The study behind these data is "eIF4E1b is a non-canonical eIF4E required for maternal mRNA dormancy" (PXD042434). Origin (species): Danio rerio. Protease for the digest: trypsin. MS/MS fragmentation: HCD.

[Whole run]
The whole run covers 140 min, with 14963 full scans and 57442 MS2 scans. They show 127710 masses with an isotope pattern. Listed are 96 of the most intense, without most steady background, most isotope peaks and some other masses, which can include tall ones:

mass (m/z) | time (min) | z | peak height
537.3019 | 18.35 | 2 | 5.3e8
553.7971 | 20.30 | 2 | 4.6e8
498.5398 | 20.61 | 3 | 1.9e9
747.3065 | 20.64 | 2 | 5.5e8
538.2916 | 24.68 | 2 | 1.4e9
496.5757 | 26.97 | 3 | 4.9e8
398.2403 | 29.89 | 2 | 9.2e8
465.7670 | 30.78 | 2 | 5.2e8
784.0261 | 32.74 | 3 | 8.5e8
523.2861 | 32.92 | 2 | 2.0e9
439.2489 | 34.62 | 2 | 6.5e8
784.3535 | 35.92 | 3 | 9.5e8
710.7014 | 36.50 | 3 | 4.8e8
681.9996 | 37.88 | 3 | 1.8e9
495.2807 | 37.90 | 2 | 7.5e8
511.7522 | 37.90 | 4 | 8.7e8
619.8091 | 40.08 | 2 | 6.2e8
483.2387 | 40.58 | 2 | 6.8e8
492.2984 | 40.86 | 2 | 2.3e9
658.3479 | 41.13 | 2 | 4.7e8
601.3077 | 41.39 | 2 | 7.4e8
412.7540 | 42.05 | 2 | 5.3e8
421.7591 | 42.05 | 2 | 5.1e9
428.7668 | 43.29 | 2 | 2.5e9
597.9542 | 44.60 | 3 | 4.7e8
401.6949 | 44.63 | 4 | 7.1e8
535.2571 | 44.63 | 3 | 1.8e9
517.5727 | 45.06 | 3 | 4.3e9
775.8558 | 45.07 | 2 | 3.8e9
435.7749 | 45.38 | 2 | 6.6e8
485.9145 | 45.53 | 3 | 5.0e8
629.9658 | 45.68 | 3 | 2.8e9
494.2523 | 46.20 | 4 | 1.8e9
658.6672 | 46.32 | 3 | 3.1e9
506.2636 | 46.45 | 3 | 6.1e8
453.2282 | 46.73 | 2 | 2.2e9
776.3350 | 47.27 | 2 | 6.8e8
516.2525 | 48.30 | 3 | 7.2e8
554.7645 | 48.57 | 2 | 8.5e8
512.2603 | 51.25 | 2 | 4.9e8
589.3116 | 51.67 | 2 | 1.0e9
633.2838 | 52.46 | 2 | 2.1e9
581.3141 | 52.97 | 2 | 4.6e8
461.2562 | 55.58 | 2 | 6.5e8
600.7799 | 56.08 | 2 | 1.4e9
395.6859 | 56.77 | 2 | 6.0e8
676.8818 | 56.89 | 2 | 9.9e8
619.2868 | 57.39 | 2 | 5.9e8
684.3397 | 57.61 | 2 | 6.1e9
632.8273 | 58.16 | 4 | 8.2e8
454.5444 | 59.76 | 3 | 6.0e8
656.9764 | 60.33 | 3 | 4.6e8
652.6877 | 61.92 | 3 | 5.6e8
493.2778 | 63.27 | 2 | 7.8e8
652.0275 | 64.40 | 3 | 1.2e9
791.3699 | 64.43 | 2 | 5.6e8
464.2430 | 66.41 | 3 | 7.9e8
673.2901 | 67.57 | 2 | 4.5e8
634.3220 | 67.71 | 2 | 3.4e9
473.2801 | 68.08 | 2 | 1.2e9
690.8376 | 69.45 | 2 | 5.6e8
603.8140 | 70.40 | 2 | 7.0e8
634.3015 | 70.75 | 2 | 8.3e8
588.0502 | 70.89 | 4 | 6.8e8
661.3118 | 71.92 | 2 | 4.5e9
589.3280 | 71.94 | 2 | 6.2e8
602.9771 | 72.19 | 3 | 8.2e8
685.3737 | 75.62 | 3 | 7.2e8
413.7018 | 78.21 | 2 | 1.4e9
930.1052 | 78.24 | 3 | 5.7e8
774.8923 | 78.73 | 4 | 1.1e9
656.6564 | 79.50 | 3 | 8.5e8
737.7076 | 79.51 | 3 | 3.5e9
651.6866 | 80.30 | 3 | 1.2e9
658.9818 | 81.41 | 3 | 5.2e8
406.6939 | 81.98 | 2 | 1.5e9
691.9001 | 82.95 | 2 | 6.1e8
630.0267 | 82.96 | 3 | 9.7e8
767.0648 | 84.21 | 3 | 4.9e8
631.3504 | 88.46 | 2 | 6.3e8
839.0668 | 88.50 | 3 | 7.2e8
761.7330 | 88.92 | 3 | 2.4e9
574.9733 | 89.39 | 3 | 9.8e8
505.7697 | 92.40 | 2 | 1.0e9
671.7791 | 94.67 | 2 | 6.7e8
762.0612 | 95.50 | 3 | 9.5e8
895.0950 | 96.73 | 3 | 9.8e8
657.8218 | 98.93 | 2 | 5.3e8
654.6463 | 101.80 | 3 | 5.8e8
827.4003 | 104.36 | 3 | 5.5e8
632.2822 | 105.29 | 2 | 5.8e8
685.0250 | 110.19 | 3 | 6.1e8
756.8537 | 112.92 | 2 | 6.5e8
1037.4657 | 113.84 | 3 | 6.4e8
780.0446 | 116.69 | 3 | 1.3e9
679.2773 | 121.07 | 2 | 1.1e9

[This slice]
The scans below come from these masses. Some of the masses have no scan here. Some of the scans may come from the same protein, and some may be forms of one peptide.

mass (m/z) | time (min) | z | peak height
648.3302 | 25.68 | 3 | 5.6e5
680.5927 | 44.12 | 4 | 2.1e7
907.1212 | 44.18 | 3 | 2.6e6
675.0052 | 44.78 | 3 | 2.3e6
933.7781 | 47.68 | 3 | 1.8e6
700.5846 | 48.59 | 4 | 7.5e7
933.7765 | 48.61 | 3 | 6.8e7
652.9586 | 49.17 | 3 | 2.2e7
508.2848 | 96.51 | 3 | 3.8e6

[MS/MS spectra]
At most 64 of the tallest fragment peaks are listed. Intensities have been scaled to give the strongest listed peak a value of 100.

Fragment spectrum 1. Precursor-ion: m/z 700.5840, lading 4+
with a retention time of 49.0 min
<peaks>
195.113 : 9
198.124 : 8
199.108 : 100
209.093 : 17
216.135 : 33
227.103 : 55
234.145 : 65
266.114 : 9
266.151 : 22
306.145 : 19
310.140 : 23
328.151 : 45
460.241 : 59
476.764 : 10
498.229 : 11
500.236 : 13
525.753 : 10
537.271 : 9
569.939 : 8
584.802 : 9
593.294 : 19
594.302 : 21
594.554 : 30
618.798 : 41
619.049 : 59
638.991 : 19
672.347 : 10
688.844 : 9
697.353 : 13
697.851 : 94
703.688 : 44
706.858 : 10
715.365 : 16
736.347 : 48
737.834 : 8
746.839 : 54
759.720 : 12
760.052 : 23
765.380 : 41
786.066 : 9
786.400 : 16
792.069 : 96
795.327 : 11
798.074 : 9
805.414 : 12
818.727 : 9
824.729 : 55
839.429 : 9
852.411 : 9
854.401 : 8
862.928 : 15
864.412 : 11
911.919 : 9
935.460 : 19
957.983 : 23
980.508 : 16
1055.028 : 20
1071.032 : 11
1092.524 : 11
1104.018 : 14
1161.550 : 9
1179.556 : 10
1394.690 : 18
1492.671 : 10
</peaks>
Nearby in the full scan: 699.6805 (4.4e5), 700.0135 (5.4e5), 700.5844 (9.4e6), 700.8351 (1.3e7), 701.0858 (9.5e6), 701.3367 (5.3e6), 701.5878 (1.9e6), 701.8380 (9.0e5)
Peptide: TPEPPAPSSIDSKPESEVRPAS(+79.97)PESK (confidence 0.85); TPEPPAPSSIDSKPES(+79.97)EVRPASPESK (confidence 0.05)
Localization is not certain.
Peak labels, taking the likeliest candidate:
* 195.113 = PP internal
* 199.108 = b(2)
* 209.093 = PE-H2O internal
* 216.135 = y(2)-H2O
* 227.103 = PE internal
* 234.145 = y(2)
* 266.151 = PPA internal
* 310.140 = b(3)-H2O
* 328.151 = b(3)
* 460.241 = y(4)
* 476.764 = y(9)-H3PO4^2
* 498.229 = y(13)^3
* 500.236 = PSSID internal
* 525.753 = y(9)^2
* 537.271 = PPAPSS internal
* 569.939 = y(15)^3
* 584.802 = y(11)-H3PO4^2
* 593.294 = b(6)
* 618.798 = y(23)^4
* 619.049 = y(23)^4 M+1
* 697.353 = y(7)-H3PO4
* 697.851 = y(13)-H3PO4^2
* 736.347 = y(20)^3
* 737.834 = y(13)-H2O^2
* 746.839 = y(13)^2
* 795.327 = y(7)
* 805.414 = y(15)-H3PO4^2
* 824.729 = y(23)^3
* 854.401 = y(15)^2
* 862.928 = y(16)-H3PO4^2
* 864.412 = b(9)
* 911.919 = y(16)^2
* 1055.028 = y(20)-H3PO4^2
* 1092.524 = b(11)
* 1104.018 = y(20)^2
* 1161.550 = b(12)-H2O
* 1179.556 = b(12)
* 1394.690 = y(13)-H3PO4
* 1492.671 = y(13)

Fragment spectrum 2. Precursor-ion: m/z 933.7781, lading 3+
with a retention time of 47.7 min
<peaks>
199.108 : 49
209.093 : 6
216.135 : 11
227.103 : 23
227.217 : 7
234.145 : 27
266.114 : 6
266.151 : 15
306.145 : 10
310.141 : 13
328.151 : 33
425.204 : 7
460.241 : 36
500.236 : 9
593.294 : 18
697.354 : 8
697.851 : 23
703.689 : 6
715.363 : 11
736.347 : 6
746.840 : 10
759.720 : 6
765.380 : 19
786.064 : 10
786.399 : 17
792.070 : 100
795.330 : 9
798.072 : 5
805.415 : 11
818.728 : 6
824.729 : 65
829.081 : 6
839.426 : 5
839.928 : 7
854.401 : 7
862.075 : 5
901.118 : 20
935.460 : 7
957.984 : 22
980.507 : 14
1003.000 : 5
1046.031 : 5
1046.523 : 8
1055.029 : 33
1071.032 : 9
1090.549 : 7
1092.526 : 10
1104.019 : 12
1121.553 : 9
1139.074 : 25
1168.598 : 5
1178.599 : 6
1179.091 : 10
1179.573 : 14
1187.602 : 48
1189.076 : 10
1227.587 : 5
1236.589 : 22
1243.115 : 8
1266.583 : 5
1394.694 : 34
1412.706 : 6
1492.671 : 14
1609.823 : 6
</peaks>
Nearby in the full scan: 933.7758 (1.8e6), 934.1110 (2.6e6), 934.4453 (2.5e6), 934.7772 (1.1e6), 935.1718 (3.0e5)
The same neutral mass as scan 1, in a different charge state. The peaks in common include scan 1's y(2), y(4), y(7), y(13), y(13)^2, y(15)^2, y(20)^2 and y(23)^3.
Peptide: TPEPPAPSSIDSKPESEVRPAS(+79.97)PESK (confidence 0.85)
Peak labels:
* 199.108 = b(2)
* 209.093 = PE-H2O internal
* 216.135 = y(2)-H2O
* 227.103 = PE internal
* 234.145 = y(2)
* 266.151 = PPA internal
* 310.141 = b(3)-H2O
* 328.151 = b(3)
* 425.204 = b(4)
* 460.241 = y(4)
* 500.236 = PSSID internal
* 593.294 = b(6)
* 697.354 = y(7)-H3PO4
* 697.851 = y(13)-H3PO4^2
* 746.840 = y(13)^2
* 795.330 = y(7)
* 805.415 = y(15)-H3PO4^2
* 824.729 = y(23)^3
* 854.401 = y(15)^2
* 901.118 = p-H3PO4^3
* 1003.000 = b(19)^2
* 1055.029 = y(20)-H3PO4^2
* 1090.549 = y(21)-H3PO4^2
* 1092.526 = b(11)
* 1104.019 = y(20)^2
* 1121.553 = b(22)-H3PO4^2
* 1139.074 = y(22)-H3PO4^2
* 1168.598 = y(11)-H3PO4
* 1187.602 = y(23)-H3PO4^2
* 1227.587 = y(23)-H2O^2
* 1236.589 = y(23)^2
* 1266.583 = y(11)
* 1394.694 = y(13)-H3PO4
* 1492.671 = y(13)
* 1609.823 = y(15)-H3PO4

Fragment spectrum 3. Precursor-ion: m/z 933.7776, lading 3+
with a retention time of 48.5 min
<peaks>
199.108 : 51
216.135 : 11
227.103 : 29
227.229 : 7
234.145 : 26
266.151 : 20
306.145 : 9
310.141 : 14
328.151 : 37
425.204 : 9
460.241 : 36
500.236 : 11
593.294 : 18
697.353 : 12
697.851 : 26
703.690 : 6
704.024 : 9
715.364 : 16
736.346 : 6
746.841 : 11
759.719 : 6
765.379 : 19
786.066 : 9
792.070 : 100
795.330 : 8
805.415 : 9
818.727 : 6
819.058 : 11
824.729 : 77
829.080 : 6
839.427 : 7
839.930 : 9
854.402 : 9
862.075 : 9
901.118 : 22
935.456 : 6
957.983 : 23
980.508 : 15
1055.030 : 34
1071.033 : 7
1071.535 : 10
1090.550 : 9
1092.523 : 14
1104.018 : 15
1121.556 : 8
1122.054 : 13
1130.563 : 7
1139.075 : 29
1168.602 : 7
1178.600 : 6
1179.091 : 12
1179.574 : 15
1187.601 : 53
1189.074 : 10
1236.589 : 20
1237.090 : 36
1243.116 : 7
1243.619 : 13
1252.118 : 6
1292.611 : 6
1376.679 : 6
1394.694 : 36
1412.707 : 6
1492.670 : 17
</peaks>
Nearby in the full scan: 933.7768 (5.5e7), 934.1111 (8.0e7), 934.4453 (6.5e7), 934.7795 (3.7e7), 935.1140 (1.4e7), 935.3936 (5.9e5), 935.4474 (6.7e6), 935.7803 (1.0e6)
The same precursor as scan 2. The peaks in common include scan 2's y(4), y(7), y(13), y(13)^2, y(15)^2, y(20)^2, y(23)^2 and y(23)^3.
Peptide: TPEPPAPSSIDSKPESEVRPAS(+79.97)PESK (confidence 0.75); TPEPPAPSSIDSKPES(+79.97)EVRPASPESK (confidence 0.10)
Localization is not certain.
Peak labels, taking the likeliest candidate:
* 199.108 = b(2)
* 216.135 = y(2)-H2O
* 227.103 = PE internal
* 234.145 = y(2)
* 266.151 = PPA internal
* 310.141 = b(3)-H2O
* 328.151 = b(3)
* 425.204 = b(4)
* 460.241 = y(4)
* 500.236 = PSSID internal
* 593.294 = b(6)
* 697.353 = y(7)-H3PO4
* 697.851 = y(13)-H3PO4^2
* 746.841 = y(13)^2
* 795.330 = y(7)
* 805.415 = y(15)-H3PO4^2
* 824.729 = y(23)^3
* 854.402 = y(15)^2
* 901.118 = p-H3PO4^3
* 1055.030 = y(20)-H3PO4^2
* 1090.550 = y(21)-H3PO4^2
* 1092.523 = b(11)
* 1104.018 = y(20)^2
* 1121.556 = b(22)-H3PO4^2
* 1122.054 = b(22)-H3PO4^2 M+1
* 1139.075 = y(22)-H3PO4^2
* 1168.602 = y(11)-H3PO4
* 1187.601 = y(23)-H3PO4^2
* 1236.589 = y(23)^2
* 1237.090 = y(23)^2 M+1
* 1252.118 = y(24)-H3PO4^2
* 1394.694 = y(13)-H3PO4
* 1492.670 = y(13)

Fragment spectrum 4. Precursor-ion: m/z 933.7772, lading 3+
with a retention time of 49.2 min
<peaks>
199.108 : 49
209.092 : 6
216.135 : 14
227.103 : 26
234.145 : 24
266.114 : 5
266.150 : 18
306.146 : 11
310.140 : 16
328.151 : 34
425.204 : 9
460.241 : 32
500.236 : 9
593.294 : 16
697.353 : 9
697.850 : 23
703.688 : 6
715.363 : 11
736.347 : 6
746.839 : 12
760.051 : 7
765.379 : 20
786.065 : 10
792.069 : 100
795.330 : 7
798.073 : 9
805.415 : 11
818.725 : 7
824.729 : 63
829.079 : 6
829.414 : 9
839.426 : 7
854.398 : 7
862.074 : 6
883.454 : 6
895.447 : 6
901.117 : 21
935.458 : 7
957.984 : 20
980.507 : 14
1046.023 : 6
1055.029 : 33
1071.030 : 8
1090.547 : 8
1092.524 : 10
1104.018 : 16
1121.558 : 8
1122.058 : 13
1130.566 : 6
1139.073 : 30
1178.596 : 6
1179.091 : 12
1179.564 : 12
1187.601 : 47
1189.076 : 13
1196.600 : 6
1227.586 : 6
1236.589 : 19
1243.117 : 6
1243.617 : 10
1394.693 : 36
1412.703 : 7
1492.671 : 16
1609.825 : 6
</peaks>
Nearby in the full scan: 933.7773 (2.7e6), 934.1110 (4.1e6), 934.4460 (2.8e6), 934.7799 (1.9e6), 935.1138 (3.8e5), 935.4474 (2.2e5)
Same precursor as scan 2, but 2 min later. Recurring here: scan 2's y(4), y(7), y(13), y(13)^2, y(15)^2, y(20)^2, y(23)^2 and y(23)^3.
Peptide: TPEPPAPSSIDSKPESEVRPAS(+79.97)PESK (confidence 0.75); TPEPPAPSSIDSKPES(+79.97)EVRPASPESK (confidence 0.10)
Localization is not certain.
Peak labels, taking the likeliest candidate:
* 199.108 = b(2)
* 209.092 = PE-H2O internal
* 216.135 = y(2)-H2O
* 227.103 = PE internal
* 234.145 = y(2)
* 266.150 = PPA internal
* 310.140 = b(3)-H2O
* 328.151 = b(3)
* 425.204 = b(4)
* 460.241 = y(4)
* 500.236 = PSSID internal
* 593.294 = b(6)
* 697.353 = y(7)-H3PO4
* 697.850 = y(13)-H3PO4^2
* 746.839 = y(13)^2
* 795.330 = y(7)
* 805.415 = y(15)-H3PO4^2
* 824.729 = y(23)^3
* 854.398 = y(15)^2
* 901.117 = p-H3PO4^3
* 1055.029 = y(20)-H3PO4^2
* 1090.547 = y(21)-H3PO4^2
* 1092.524 = b(11)
* 1104.018 = y(20)^2
* 1121.558 = b(22)-H3PO4^2
* 1122.058 = b(22)-H3PO4^2 M+1
* 1139.073 = y(22)-H3PO4^2
* 1179.564 = b(12)
* 1187.601 = y(23)-H3PO4^2
* 1227.586 = y(23)-H2O^2
* 1236.589 = y(23)^2
* 1394.693 = y(13)-H3PO4
* 1492.671 = y(13)
* 1609.825 = y(15)-H3PO4

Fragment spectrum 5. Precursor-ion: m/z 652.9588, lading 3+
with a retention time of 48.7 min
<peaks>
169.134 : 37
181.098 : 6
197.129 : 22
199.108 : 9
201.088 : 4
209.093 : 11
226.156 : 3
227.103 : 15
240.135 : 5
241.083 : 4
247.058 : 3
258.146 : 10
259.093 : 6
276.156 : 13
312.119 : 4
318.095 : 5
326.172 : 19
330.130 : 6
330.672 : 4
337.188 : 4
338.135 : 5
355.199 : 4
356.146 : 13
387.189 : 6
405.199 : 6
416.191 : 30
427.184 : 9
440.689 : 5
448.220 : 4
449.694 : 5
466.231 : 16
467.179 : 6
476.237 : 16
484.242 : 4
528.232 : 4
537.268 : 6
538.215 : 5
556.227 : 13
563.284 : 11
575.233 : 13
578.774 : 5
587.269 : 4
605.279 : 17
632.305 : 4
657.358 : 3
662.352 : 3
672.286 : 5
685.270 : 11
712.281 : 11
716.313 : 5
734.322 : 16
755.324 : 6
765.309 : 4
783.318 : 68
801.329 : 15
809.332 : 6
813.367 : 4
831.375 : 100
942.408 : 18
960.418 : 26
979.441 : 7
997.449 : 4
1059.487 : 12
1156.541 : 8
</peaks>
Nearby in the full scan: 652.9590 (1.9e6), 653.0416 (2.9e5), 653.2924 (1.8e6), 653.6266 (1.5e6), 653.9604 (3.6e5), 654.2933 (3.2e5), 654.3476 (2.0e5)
Peptide: EPKEPC[+45.9877]APVEPEEAEEK (confidence 0.90)
Peak labels:
* 169.134 = PV-CO internal
* 197.129 = PV internal
* 199.108 = a(2)
* 201.088 = EA internal
* 209.093 = b(2)-H2O
* 226.156 = PK internal
* 227.103 = b(2)
* 241.083 = EE-H2O internal
* 247.058 = PC[+45.9877] internal
* 258.146 = y(2)-H2O
* 259.093 = EE internal
* 276.156 = y(2)
* 312.119 = EEA-H2O internal
* 318.095 = PC[+45.9877]A internal
* 326.172 = PVE internal
* 330.130 = EEA internal
* 337.188 = b(3)-H2O
* 338.135 = EPE-H2O internal
* 355.199 = b(3)
* 356.146 = EPE internal
* 387.189 = y(3)-H2O
* 405.199 = y(3)
* 416.191 = y(7)^2
* 427.184 = PEEA internal
* 440.689 = b(8)-H2O^2
* 449.694 = b(8)^2
* 466.231 = b(4)-H2O
* 476.237 = y(4)
* 484.242 = b(4)
* 556.227 = PEEAE internal
* 563.284 = b(5)-H2O
* 578.774 = y(10)^2
* 587.269 = y(5)-H2O
* 605.279 = y(5)
* 672.286 = PKEPC[+45.9877]A internal
* 685.270 = PEEAEE internal
* 712.281 = b(6)-H2O
* 716.313 = y(6)-H2O
* 734.322 = y(6)
* 783.318 = b(7)-H2O
* 801.329 = b(7)
* 813.367 = y(7)-H2O
* 831.375 = y(7)
* 942.408 = y(8)-H2O
* 960.418 = y(8)
* 979.441 = b(9)-H2O
* 997.449 = b(9)
* 1059.487 = y(9)
* 1156.541 = y(10)

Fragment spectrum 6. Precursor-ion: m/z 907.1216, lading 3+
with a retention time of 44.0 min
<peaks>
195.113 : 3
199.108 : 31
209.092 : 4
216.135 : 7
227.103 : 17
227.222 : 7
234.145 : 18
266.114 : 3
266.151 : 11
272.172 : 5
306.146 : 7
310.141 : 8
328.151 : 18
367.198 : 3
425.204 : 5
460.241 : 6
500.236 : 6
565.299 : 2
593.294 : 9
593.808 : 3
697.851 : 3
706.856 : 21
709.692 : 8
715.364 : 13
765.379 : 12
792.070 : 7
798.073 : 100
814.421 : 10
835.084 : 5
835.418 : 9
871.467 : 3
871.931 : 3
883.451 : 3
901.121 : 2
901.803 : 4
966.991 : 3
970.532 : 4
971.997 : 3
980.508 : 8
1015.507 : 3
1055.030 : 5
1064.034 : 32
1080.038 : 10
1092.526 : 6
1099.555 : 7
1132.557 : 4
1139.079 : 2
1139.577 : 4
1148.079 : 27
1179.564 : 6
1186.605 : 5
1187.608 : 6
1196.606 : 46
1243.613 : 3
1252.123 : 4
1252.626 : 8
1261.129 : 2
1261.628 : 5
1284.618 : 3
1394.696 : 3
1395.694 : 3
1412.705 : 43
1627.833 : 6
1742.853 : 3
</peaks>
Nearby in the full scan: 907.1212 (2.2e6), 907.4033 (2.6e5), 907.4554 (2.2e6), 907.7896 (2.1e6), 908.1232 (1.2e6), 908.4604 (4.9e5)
Compared with scan 1, this peptide measures about 79.96 Da lighter. The peaks in common include scan 1's b(2), b(3), b(6), b(11), b(12), y(2) and y(4). Moved by the same mass, divided by the ion's charge: scan 1's y(7) to 715.364, y(13) to 1412.705, y(13)^2 to 706.856, y(15)^2 to 814.421, y(16)^2 to 871.931.
Peptide: TPEPPAPSSIDSKPESEVRPASPESK (confidence 0.99)
Peak labels:
* 195.113 = PP internal
* 199.108 = b(2)
* 209.092 = PE-H2O internal
* 216.135 = y(2)-H2O
* 227.103 = PE internal
* 234.145 = y(2)
* 266.151 = PPA internal
* 310.141 = b(3)-H2O
* 328.151 = b(3)
* 425.204 = b(4)
* 460.241 = y(4)
* 500.236 = PSSID internal
* 565.299 = a(6)
* 593.294 = b(6)
* 593.808 = y(11)^2
* 697.851 = y(13)-H2O^2
* 706.856 = y(13)^2
* 715.364 = y(7)
* 798.073 = y(23)^3
* 814.421 = y(15)^2
* 871.467 = y(8)
* 871.931 = y(16)^2
* 901.121 = p-H2O^3
* 970.532 = y(9)
* 971.997 = y(18)^2
* 1015.507 = y(19)^2
* 1055.030 = y(20)-H2O^2
* 1064.034 = y(20)^2
* 1092.526 = b(11)
* 1139.079 = y(22)-H2O^2
* 1139.577 = y(22)-NH3^2
* 1148.079 = y(22)^2
* 1179.564 = b(12)
* 1186.605 = y(11)
* 1187.608 = y(23)-H2O^2
* 1196.606 = y(23)^2
* 1243.613 = b(24)^2
* 1252.123 = y(24)-H2O^2
* 1252.626 = y(24)-H2O^2 M+1
* 1261.129 = y(24)^2
* 1261.628 = y(24)^2 M+1
* 1394.696 = y(13)-H2O
* 1395.694 = y(13)-H2O M+1
* 1412.705 = y(13)
* 1627.833 = y(15)
* 1742.853 = y(16)

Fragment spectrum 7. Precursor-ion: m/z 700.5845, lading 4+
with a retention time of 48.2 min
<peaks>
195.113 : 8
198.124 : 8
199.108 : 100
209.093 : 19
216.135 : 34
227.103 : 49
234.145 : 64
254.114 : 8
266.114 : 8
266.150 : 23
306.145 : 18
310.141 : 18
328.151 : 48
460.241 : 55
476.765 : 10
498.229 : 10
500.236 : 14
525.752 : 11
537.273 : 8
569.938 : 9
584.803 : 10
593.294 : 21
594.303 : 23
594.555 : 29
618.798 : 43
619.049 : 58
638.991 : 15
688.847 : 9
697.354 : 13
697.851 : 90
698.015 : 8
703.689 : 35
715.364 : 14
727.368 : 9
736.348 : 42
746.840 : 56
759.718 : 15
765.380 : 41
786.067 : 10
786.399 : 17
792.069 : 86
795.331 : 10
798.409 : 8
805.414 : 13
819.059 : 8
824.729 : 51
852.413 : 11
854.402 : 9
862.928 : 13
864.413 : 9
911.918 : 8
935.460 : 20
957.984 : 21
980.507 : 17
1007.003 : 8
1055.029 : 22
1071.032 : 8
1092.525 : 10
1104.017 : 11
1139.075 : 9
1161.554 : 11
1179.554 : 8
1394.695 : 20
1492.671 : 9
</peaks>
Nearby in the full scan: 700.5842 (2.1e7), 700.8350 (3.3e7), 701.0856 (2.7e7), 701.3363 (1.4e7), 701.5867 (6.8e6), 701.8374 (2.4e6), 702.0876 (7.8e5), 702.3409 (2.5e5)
Same precursor as scan 1. Recurring here: scan 1's y(13)^3, y(15)^2, y(15)^3, y(16)^2, y(20)^2, y(20)^3, y(23)^3 and y(23)^4.
Peptide: TPEPPAPSSIDSKPESEVRPAS(+79.97)PESK (confidence 0.90)
Peak labels:
* 195.113 = PP internal
* 199.108 = b(2)
* 209.093 = PE-H2O internal
* 216.135 = y(2)-H2O
* 227.103 = PE internal
* 234.145 = y(2)
* 266.150 = PPA internal
* 310.141 = b(3)-H2O
* 328.151 = b(3)
* 460.241 = y(4)
* 476.765 = y(9)-H3PO4^2
* 498.229 = y(13)^3
* 500.236 = PSSID internal
* 525.752 = y(9)^2
* 569.938 = y(15)^3
* 584.803 = y(11)-H3PO4^2
* 593.294 = b(6)
* 618.798 = y(23)^4
* 619.049 = y(23)^4 M+1
* 697.354 = y(7)-H3PO4
* 697.851 = y(13)-H3PO4^2
* 736.348 = y(20)^3
* 746.840 = y(13)^2
* 795.331 = y(7)
* 805.414 = y(15)-H3PO4^2
* 824.729 = y(23)^3
* 854.402 = y(15)^2
* 862.928 = y(16)-H3PO4^2
* 864.413 = b(9)
* 911.918 = y(16)^2
* 1055.029 = y(20)-H3PO4^2
* 1092.525 = b(11)
* 1104.017 = y(20)^2
* 1139.075 = y(22)-H3PO4^2
* 1161.554 = b(12)-H2O
* 1179.554 = b(12)
* 1394.695 = y(13)-H3PO4
* 1492.671 = y(13)

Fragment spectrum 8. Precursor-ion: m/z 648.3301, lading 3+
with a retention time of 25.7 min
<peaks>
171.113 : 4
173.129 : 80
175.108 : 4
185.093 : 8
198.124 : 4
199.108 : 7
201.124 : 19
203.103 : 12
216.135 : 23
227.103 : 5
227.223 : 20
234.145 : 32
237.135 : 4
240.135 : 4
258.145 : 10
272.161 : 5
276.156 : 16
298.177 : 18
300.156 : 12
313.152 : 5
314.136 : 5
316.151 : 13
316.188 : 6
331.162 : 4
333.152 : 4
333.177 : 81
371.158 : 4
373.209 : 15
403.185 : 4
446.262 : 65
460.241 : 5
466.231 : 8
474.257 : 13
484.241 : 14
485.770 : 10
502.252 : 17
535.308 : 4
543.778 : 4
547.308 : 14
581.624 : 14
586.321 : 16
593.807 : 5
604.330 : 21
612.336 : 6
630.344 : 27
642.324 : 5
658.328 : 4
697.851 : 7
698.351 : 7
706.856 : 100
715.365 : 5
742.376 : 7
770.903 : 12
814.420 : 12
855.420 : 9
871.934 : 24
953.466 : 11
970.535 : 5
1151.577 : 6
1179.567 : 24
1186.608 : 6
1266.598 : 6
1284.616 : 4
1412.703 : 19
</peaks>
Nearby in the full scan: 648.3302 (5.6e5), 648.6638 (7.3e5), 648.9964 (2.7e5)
Compared with scan 6, the neutral mass is about 776.37 Da lighter. The peaks in common include scan 6's y(7), y(9), y(11), y(11)^2, y(13), y(13)^2, y(15)^2 and y(16)^2. Moved by the same mass, divided by the ion's charge: scan 6's b(11) to 316.151 (b(3) here), b(12) to 403.185 (b(4) here), b(24)^2 to 855.420 (b(16)^2 here).
Peptide: SIDSKPESEVRPASPESK (confidence 0.99)
Peak labels:
* 173.129 = a(2)
* 185.093 = SP internal
* 199.108 = PE-CO internal
* 201.124 = b(2)
* 216.135 = y(2)-H2O
* 227.103 = PE internal
* 234.145 = y(2)
* 313.152 = DSK-H2O internal
* 314.136 = PES internal
* 316.151 = b(3)
* 331.162 = DSK internal
* 403.185 = b(4)
* 460.241 = y(4)
* 485.770 = y(9)^2
* 581.624 = y(16)^3
* 593.807 = y(11)^2
* 642.324 = p-H2O^3
* 658.328 = y(12)^2
* 697.851 = y(13)-H2O^2
* 698.351 = PESEVR internal
* 706.856 = y(13)^2
* 715.365 = y(7)
* 742.376 = b(14)^2
* 770.903 = y(14)^2
* 814.420 = y(15)^2
* 855.420 = b(16)^2
* 871.934 = y(16)^2
* 970.535 = y(9)
* 1186.608 = y(11)
* 1412.703 = y(13)

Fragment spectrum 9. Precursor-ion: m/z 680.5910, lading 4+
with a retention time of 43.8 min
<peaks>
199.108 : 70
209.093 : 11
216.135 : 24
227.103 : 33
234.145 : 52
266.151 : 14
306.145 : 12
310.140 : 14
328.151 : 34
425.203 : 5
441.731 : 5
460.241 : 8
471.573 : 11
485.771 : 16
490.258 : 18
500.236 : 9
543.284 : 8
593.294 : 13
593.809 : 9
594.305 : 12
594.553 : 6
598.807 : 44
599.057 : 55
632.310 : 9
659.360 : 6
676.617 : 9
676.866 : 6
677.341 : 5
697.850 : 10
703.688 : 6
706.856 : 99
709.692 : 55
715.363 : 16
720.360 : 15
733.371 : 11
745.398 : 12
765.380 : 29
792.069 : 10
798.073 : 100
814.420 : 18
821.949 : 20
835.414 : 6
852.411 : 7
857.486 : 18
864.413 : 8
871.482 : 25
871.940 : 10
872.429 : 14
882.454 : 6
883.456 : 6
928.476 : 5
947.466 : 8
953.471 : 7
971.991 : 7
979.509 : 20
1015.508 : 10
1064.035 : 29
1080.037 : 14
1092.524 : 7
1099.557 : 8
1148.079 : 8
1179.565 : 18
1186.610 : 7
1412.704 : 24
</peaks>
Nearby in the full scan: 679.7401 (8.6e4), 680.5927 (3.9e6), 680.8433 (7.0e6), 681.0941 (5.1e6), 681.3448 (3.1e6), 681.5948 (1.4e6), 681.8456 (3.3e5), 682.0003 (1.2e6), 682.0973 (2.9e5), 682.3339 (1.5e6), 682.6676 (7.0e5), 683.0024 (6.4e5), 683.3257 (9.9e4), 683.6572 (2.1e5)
Same neutral mass as scan 6, at another charge and at about the same time. Shared peaks include that scan's y(13)^2, y(15)^2, y(16)^2, y(18)^2, y(19)^2, y(20)^2, y(22)^2 and y(23)^3.
Peptide: TPEPPAPSSIDSKPESEVRPASPESK (confidence 0.99)
Peak labels:
* 199.108 = b(2)
* 209.093 = PE-H2O internal
* 216.135 = y(2)-H2O
* 227.103 = PE internal
* 234.145 = y(2)
* 266.151 = PPA internal
* 310.140 = b(3)-H2O
* 328.151 = b(3)
* 425.203 = b(4)
* 460.241 = y(4)
* 471.573 = y(13)^3
* 485.771 = y(9)^2
* 500.236 = PSSID internal
* 543.284 = y(15)^3
* 593.294 = b(6)
* 593.809 = y(11)^2
* 594.305 = y(11)^2 M+1
* 598.807 = y(23)^4
* 599.057 = y(23)^4 M+1
* 677.341 = y(19)^3
* 697.850 = y(13)-H2O^2
* 706.856 = y(13)^2
* 709.692 = y(20)^3
* 715.363 = y(7)
* 733.371 = y(21)^3
* 798.073 = y(23)^3
* 814.420 = y(15)^2
* 864.413 = b(9)
* 871.940 = y(16)^2
* 928.476 = y(17)^2
* 971.991 = y(18)^2
* 1015.508 = y(19)^2
* 1064.035 = y(20)^2
* 1092.524 = b(11)
* 1148.079 = y(22)^2
* 1179.565 = b(12)
* 1186.610 = y(11)
* 1412.704 = y(13)

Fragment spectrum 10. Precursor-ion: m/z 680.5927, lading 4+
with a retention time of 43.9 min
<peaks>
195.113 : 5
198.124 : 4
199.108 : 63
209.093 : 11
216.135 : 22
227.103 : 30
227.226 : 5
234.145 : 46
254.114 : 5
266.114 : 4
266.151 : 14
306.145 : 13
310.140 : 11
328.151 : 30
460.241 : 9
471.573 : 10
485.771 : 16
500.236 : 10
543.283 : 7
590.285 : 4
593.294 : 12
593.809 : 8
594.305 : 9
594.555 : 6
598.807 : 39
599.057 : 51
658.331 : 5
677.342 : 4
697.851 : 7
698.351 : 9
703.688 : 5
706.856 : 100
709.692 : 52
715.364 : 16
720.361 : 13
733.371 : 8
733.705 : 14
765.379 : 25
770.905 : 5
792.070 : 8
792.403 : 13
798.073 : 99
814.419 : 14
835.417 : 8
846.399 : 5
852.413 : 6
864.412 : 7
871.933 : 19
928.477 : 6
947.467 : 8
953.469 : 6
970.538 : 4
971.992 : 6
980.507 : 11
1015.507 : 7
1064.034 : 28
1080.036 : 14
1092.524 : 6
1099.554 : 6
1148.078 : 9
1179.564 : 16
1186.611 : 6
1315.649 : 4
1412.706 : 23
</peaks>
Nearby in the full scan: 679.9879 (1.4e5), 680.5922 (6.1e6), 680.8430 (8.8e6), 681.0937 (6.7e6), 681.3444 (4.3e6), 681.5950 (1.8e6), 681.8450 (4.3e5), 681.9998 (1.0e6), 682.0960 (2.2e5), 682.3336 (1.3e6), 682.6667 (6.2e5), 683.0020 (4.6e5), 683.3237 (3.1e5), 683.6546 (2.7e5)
The same neutral mass as scan 6, in a different charge state and at about the same time. The peaks in common include scan 6's y(13)^2, y(15)^2, y(16)^2, y(18)^2, y(19)^2, y(20)^2, y(22)^2 and y(23)^3.
Peptide: TPEPPAPSSIDSKPESEVRPASPESK (confidence 0.99)
Peak labels:
* 195.113 = PP internal
* 199.108 = b(2)
* 209.093 = PE-H2O internal
* 216.135 = y(2)-H2O
* 227.103 = PE internal
* 234.145 = y(2)
* 266.151 = PPA internal
* 310.140 = b(3)-H2O
* 328.151 = b(3)
* 460.241 = y(4)
* 471.573 = y(13)^3
* 485.771 = y(9)^2
* 500.236 = PSSID internal
* 543.283 = y(15)^3
* 593.294 = b(6)
* 593.809 = y(11)^2
* 598.807 = y(23)^4
* 599.057 = y(23)^4 M+1
* 658.331 = y(12)^2
* 677.342 = y(19)^3
* 697.851 = y(13)-H2O^2
* 698.351 = PESEVR internal
* 706.856 = y(13)^2
* 709.692 = y(20)^3
* 715.364 = y(7)
* 733.371 = y(21)^3
* 733.705 = y(21)^3 M+1
* 770.905 = y(14)^2
* 798.073 = y(23)^3
* 814.419 = y(15)^2
* 846.399 = b(9)-H2O
* 864.412 = b(9)
* 871.933 = y(16)^2
* 928.477 = y(17)^2
* 970.538 = y(9)
* 971.992 = y(18)^2
* 1015.507 = y(19)^2
* 1064.034 = y(20)^2
* 1092.524 = b(11)
* 1148.078 = y(22)^2
* 1179.564 = b(12)
* 1186.611 = y(11)
* 1315.649 = y(12)
* 1412.706 = y(13)

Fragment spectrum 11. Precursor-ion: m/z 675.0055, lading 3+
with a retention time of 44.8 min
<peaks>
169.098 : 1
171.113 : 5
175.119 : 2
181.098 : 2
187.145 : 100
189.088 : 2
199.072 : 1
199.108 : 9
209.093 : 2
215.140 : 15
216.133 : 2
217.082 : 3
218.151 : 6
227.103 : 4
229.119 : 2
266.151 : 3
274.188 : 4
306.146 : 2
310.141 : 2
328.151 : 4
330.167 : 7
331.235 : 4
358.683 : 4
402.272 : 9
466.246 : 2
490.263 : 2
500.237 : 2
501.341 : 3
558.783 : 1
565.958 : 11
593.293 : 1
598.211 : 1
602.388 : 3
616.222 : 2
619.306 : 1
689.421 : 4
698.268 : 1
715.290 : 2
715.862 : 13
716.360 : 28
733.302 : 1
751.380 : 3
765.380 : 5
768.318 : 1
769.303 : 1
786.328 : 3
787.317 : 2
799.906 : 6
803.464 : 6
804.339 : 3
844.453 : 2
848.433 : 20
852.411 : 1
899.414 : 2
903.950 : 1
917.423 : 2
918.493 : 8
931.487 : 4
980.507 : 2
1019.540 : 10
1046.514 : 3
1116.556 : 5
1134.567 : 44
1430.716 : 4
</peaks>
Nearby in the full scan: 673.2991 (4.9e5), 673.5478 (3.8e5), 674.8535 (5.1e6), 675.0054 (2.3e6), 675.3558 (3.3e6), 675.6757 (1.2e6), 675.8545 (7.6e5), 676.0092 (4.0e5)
Compared with scan 9, this peptide measures about 696.34 Da lighter. Shared peaks include scan 9's b(2), b(3) and b(6). Moved by the same mass, divided by the ion's charge: that scan's y(11) to 490.263 (y(4) here), y(13) to 716.360 (y(6) here), y(13)^2 to 358.683 (y(6)^2 here), y(15)^2 to 466.246 (y(8)^2 here), y(20)^2 to 715.862 (y(13)^2 here).
Peptide: TPEPPAPSSIDSKPESEVR (confidence 0.99)
Peak labels:
* 171.113 = a(2)
* 175.119 = y(1)
* 181.098 = b(2)-H2O
* 199.108 = b(2)
* 266.151 = PPA internal
* 274.188 = y(2)
* 310.141 = b(3)-H2O
* 328.151 = b(3)
* 358.683 = y(6)^2
* 466.246 = y(8)^2
* 490.263 = y(4)
* 500.237 = PSSID internal
* 565.958 = y(16)^3
* 593.293 = b(6)
* 619.306 = y(5)
* 715.862 = y(13)^2
* 716.360 = y(6)
* 751.380 = y(14)^2
* 799.906 = y(15)^2
* 844.453 = y(7)
* 848.433 = y(16)^2
* 903.950 = y(17)-H2O^2
* 931.487 = y(8)
* 1046.514 = y(9)
* 1430.716 = y(13)

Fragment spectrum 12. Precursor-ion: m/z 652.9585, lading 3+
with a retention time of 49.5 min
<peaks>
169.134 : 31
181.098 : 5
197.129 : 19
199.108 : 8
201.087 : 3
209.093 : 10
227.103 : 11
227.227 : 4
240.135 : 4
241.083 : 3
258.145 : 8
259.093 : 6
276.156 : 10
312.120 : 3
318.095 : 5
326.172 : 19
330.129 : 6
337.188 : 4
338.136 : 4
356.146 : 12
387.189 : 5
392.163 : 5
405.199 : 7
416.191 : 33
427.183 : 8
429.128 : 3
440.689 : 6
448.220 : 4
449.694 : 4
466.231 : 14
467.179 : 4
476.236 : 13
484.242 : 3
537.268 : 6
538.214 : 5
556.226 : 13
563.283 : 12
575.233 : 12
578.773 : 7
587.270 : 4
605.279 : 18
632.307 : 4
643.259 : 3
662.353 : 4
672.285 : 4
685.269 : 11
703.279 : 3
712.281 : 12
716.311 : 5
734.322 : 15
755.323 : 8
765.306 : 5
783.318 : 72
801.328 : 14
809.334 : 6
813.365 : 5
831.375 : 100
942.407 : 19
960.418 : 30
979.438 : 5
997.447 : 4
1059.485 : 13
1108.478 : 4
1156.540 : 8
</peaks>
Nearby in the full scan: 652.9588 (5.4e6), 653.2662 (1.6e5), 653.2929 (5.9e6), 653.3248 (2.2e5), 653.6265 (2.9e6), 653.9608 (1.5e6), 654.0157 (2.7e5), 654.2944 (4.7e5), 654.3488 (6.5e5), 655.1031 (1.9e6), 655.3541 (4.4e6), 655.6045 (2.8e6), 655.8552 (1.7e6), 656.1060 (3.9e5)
The same precursor as scan 5. Recurring here: that scan's y(5), y(6), y(7), y(7)^2, y(8), y(9), y(10) and y(10)^2.
Peptide: EPKEPC[+45.9877]APVEPEEAEEK (confidence 0.90)
Peak labels:
* 169.134 = PV-CO internal
* 197.129 = PV internal
* 199.108 = a(2)
* 201.087 = EA internal
* 209.093 = b(2)-H2O
* 227.103 = b(2)
* 241.083 = EE-H2O internal
* 258.145 = y(2)-H2O
* 259.093 = EE internal
* 276.156 = y(2)
* 312.120 = EEA-H2O internal
* 318.095 = PC[+45.9877]A internal
* 326.172 = PVE internal
* 330.129 = EEA internal
* 337.188 = b(3)-H2O
* 338.136 = EPE-H2O internal
* 356.146 = EPE internal
* 387.189 = y(3)-H2O
* 392.163 = b(7)-H2O^2
* 405.199 = y(3)
* 416.191 = y(7)^2
* 427.183 = PEEA internal
* 440.689 = b(8)-H2O^2
* 449.694 = b(8)^2
* 466.231 = b(4)-H2O
* 476.236 = y(4)
* 484.242 = b(4)
* 556.226 = PEEAE internal
* 563.283 = b(5)-H2O
* 578.773 = y(10)^2
* 587.270 = y(5)-H2O
* 605.279 = y(5)
* 643.259 = PC[+45.9877]APVE internal
* 672.285 = PKEPC[+45.9877]A internal
* 685.269 = PEEAEE internal
* 712.281 = b(6)-H2O
* 716.311 = y(6)-H2O
* 734.322 = y(6)
* 783.318 = b(7)-H2O
* 801.328 = b(7)
* 813.365 = y(7)-H2O
* 831.375 = y(7)
* 942.407 = y(8)-H2O
* 960.418 = y(8)
* 979.438 = b(9)-H2O
* 997.447 = b(9)
* 1059.485 = y(9)
* 1108.478 = b(10)-H2O
* 1156.540 = y(10)

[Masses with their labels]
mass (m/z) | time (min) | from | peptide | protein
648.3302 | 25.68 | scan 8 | SIDSKPESEVRPASPESK | eif4g1a
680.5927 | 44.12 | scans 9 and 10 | TPEPPAPSSIDSKPESEVRPASPESK | eif4g1a
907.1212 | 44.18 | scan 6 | TPEPPAPSSIDSKPESEVRPASPESK | eif4g1a
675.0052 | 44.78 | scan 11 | TPEPPAPSSIDSKPESEVR | eif4g1a
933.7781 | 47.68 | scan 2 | TPEPPAPSSIDSKPESEVRPAS(+79.97)PESK | eif4g1a
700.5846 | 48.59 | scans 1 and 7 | TPEPPAPSSIDSKPESEVRPAS(+79.97)PESK | eif4g1a
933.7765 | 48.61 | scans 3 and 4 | TPEPPAPSSIDSKPESEVRPAS(+79.97)PESK (site uncertain) | eif4g1a
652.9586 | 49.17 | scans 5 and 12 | EPKEPC[+45.9877]APVEPEEAEEK | eif4g1a
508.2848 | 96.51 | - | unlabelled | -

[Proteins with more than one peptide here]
- Scans 1, 2, 3, 4, 5, 6, 7, 8, 9, 10, 11 and 12: 4 peptides of Eukaryotic translation initiation factor 4 gamma 1a isoform X1 (eif4g1a, A0A8M3B020). These scans cover residues 331-356 and 402-418 of its 1640 residues.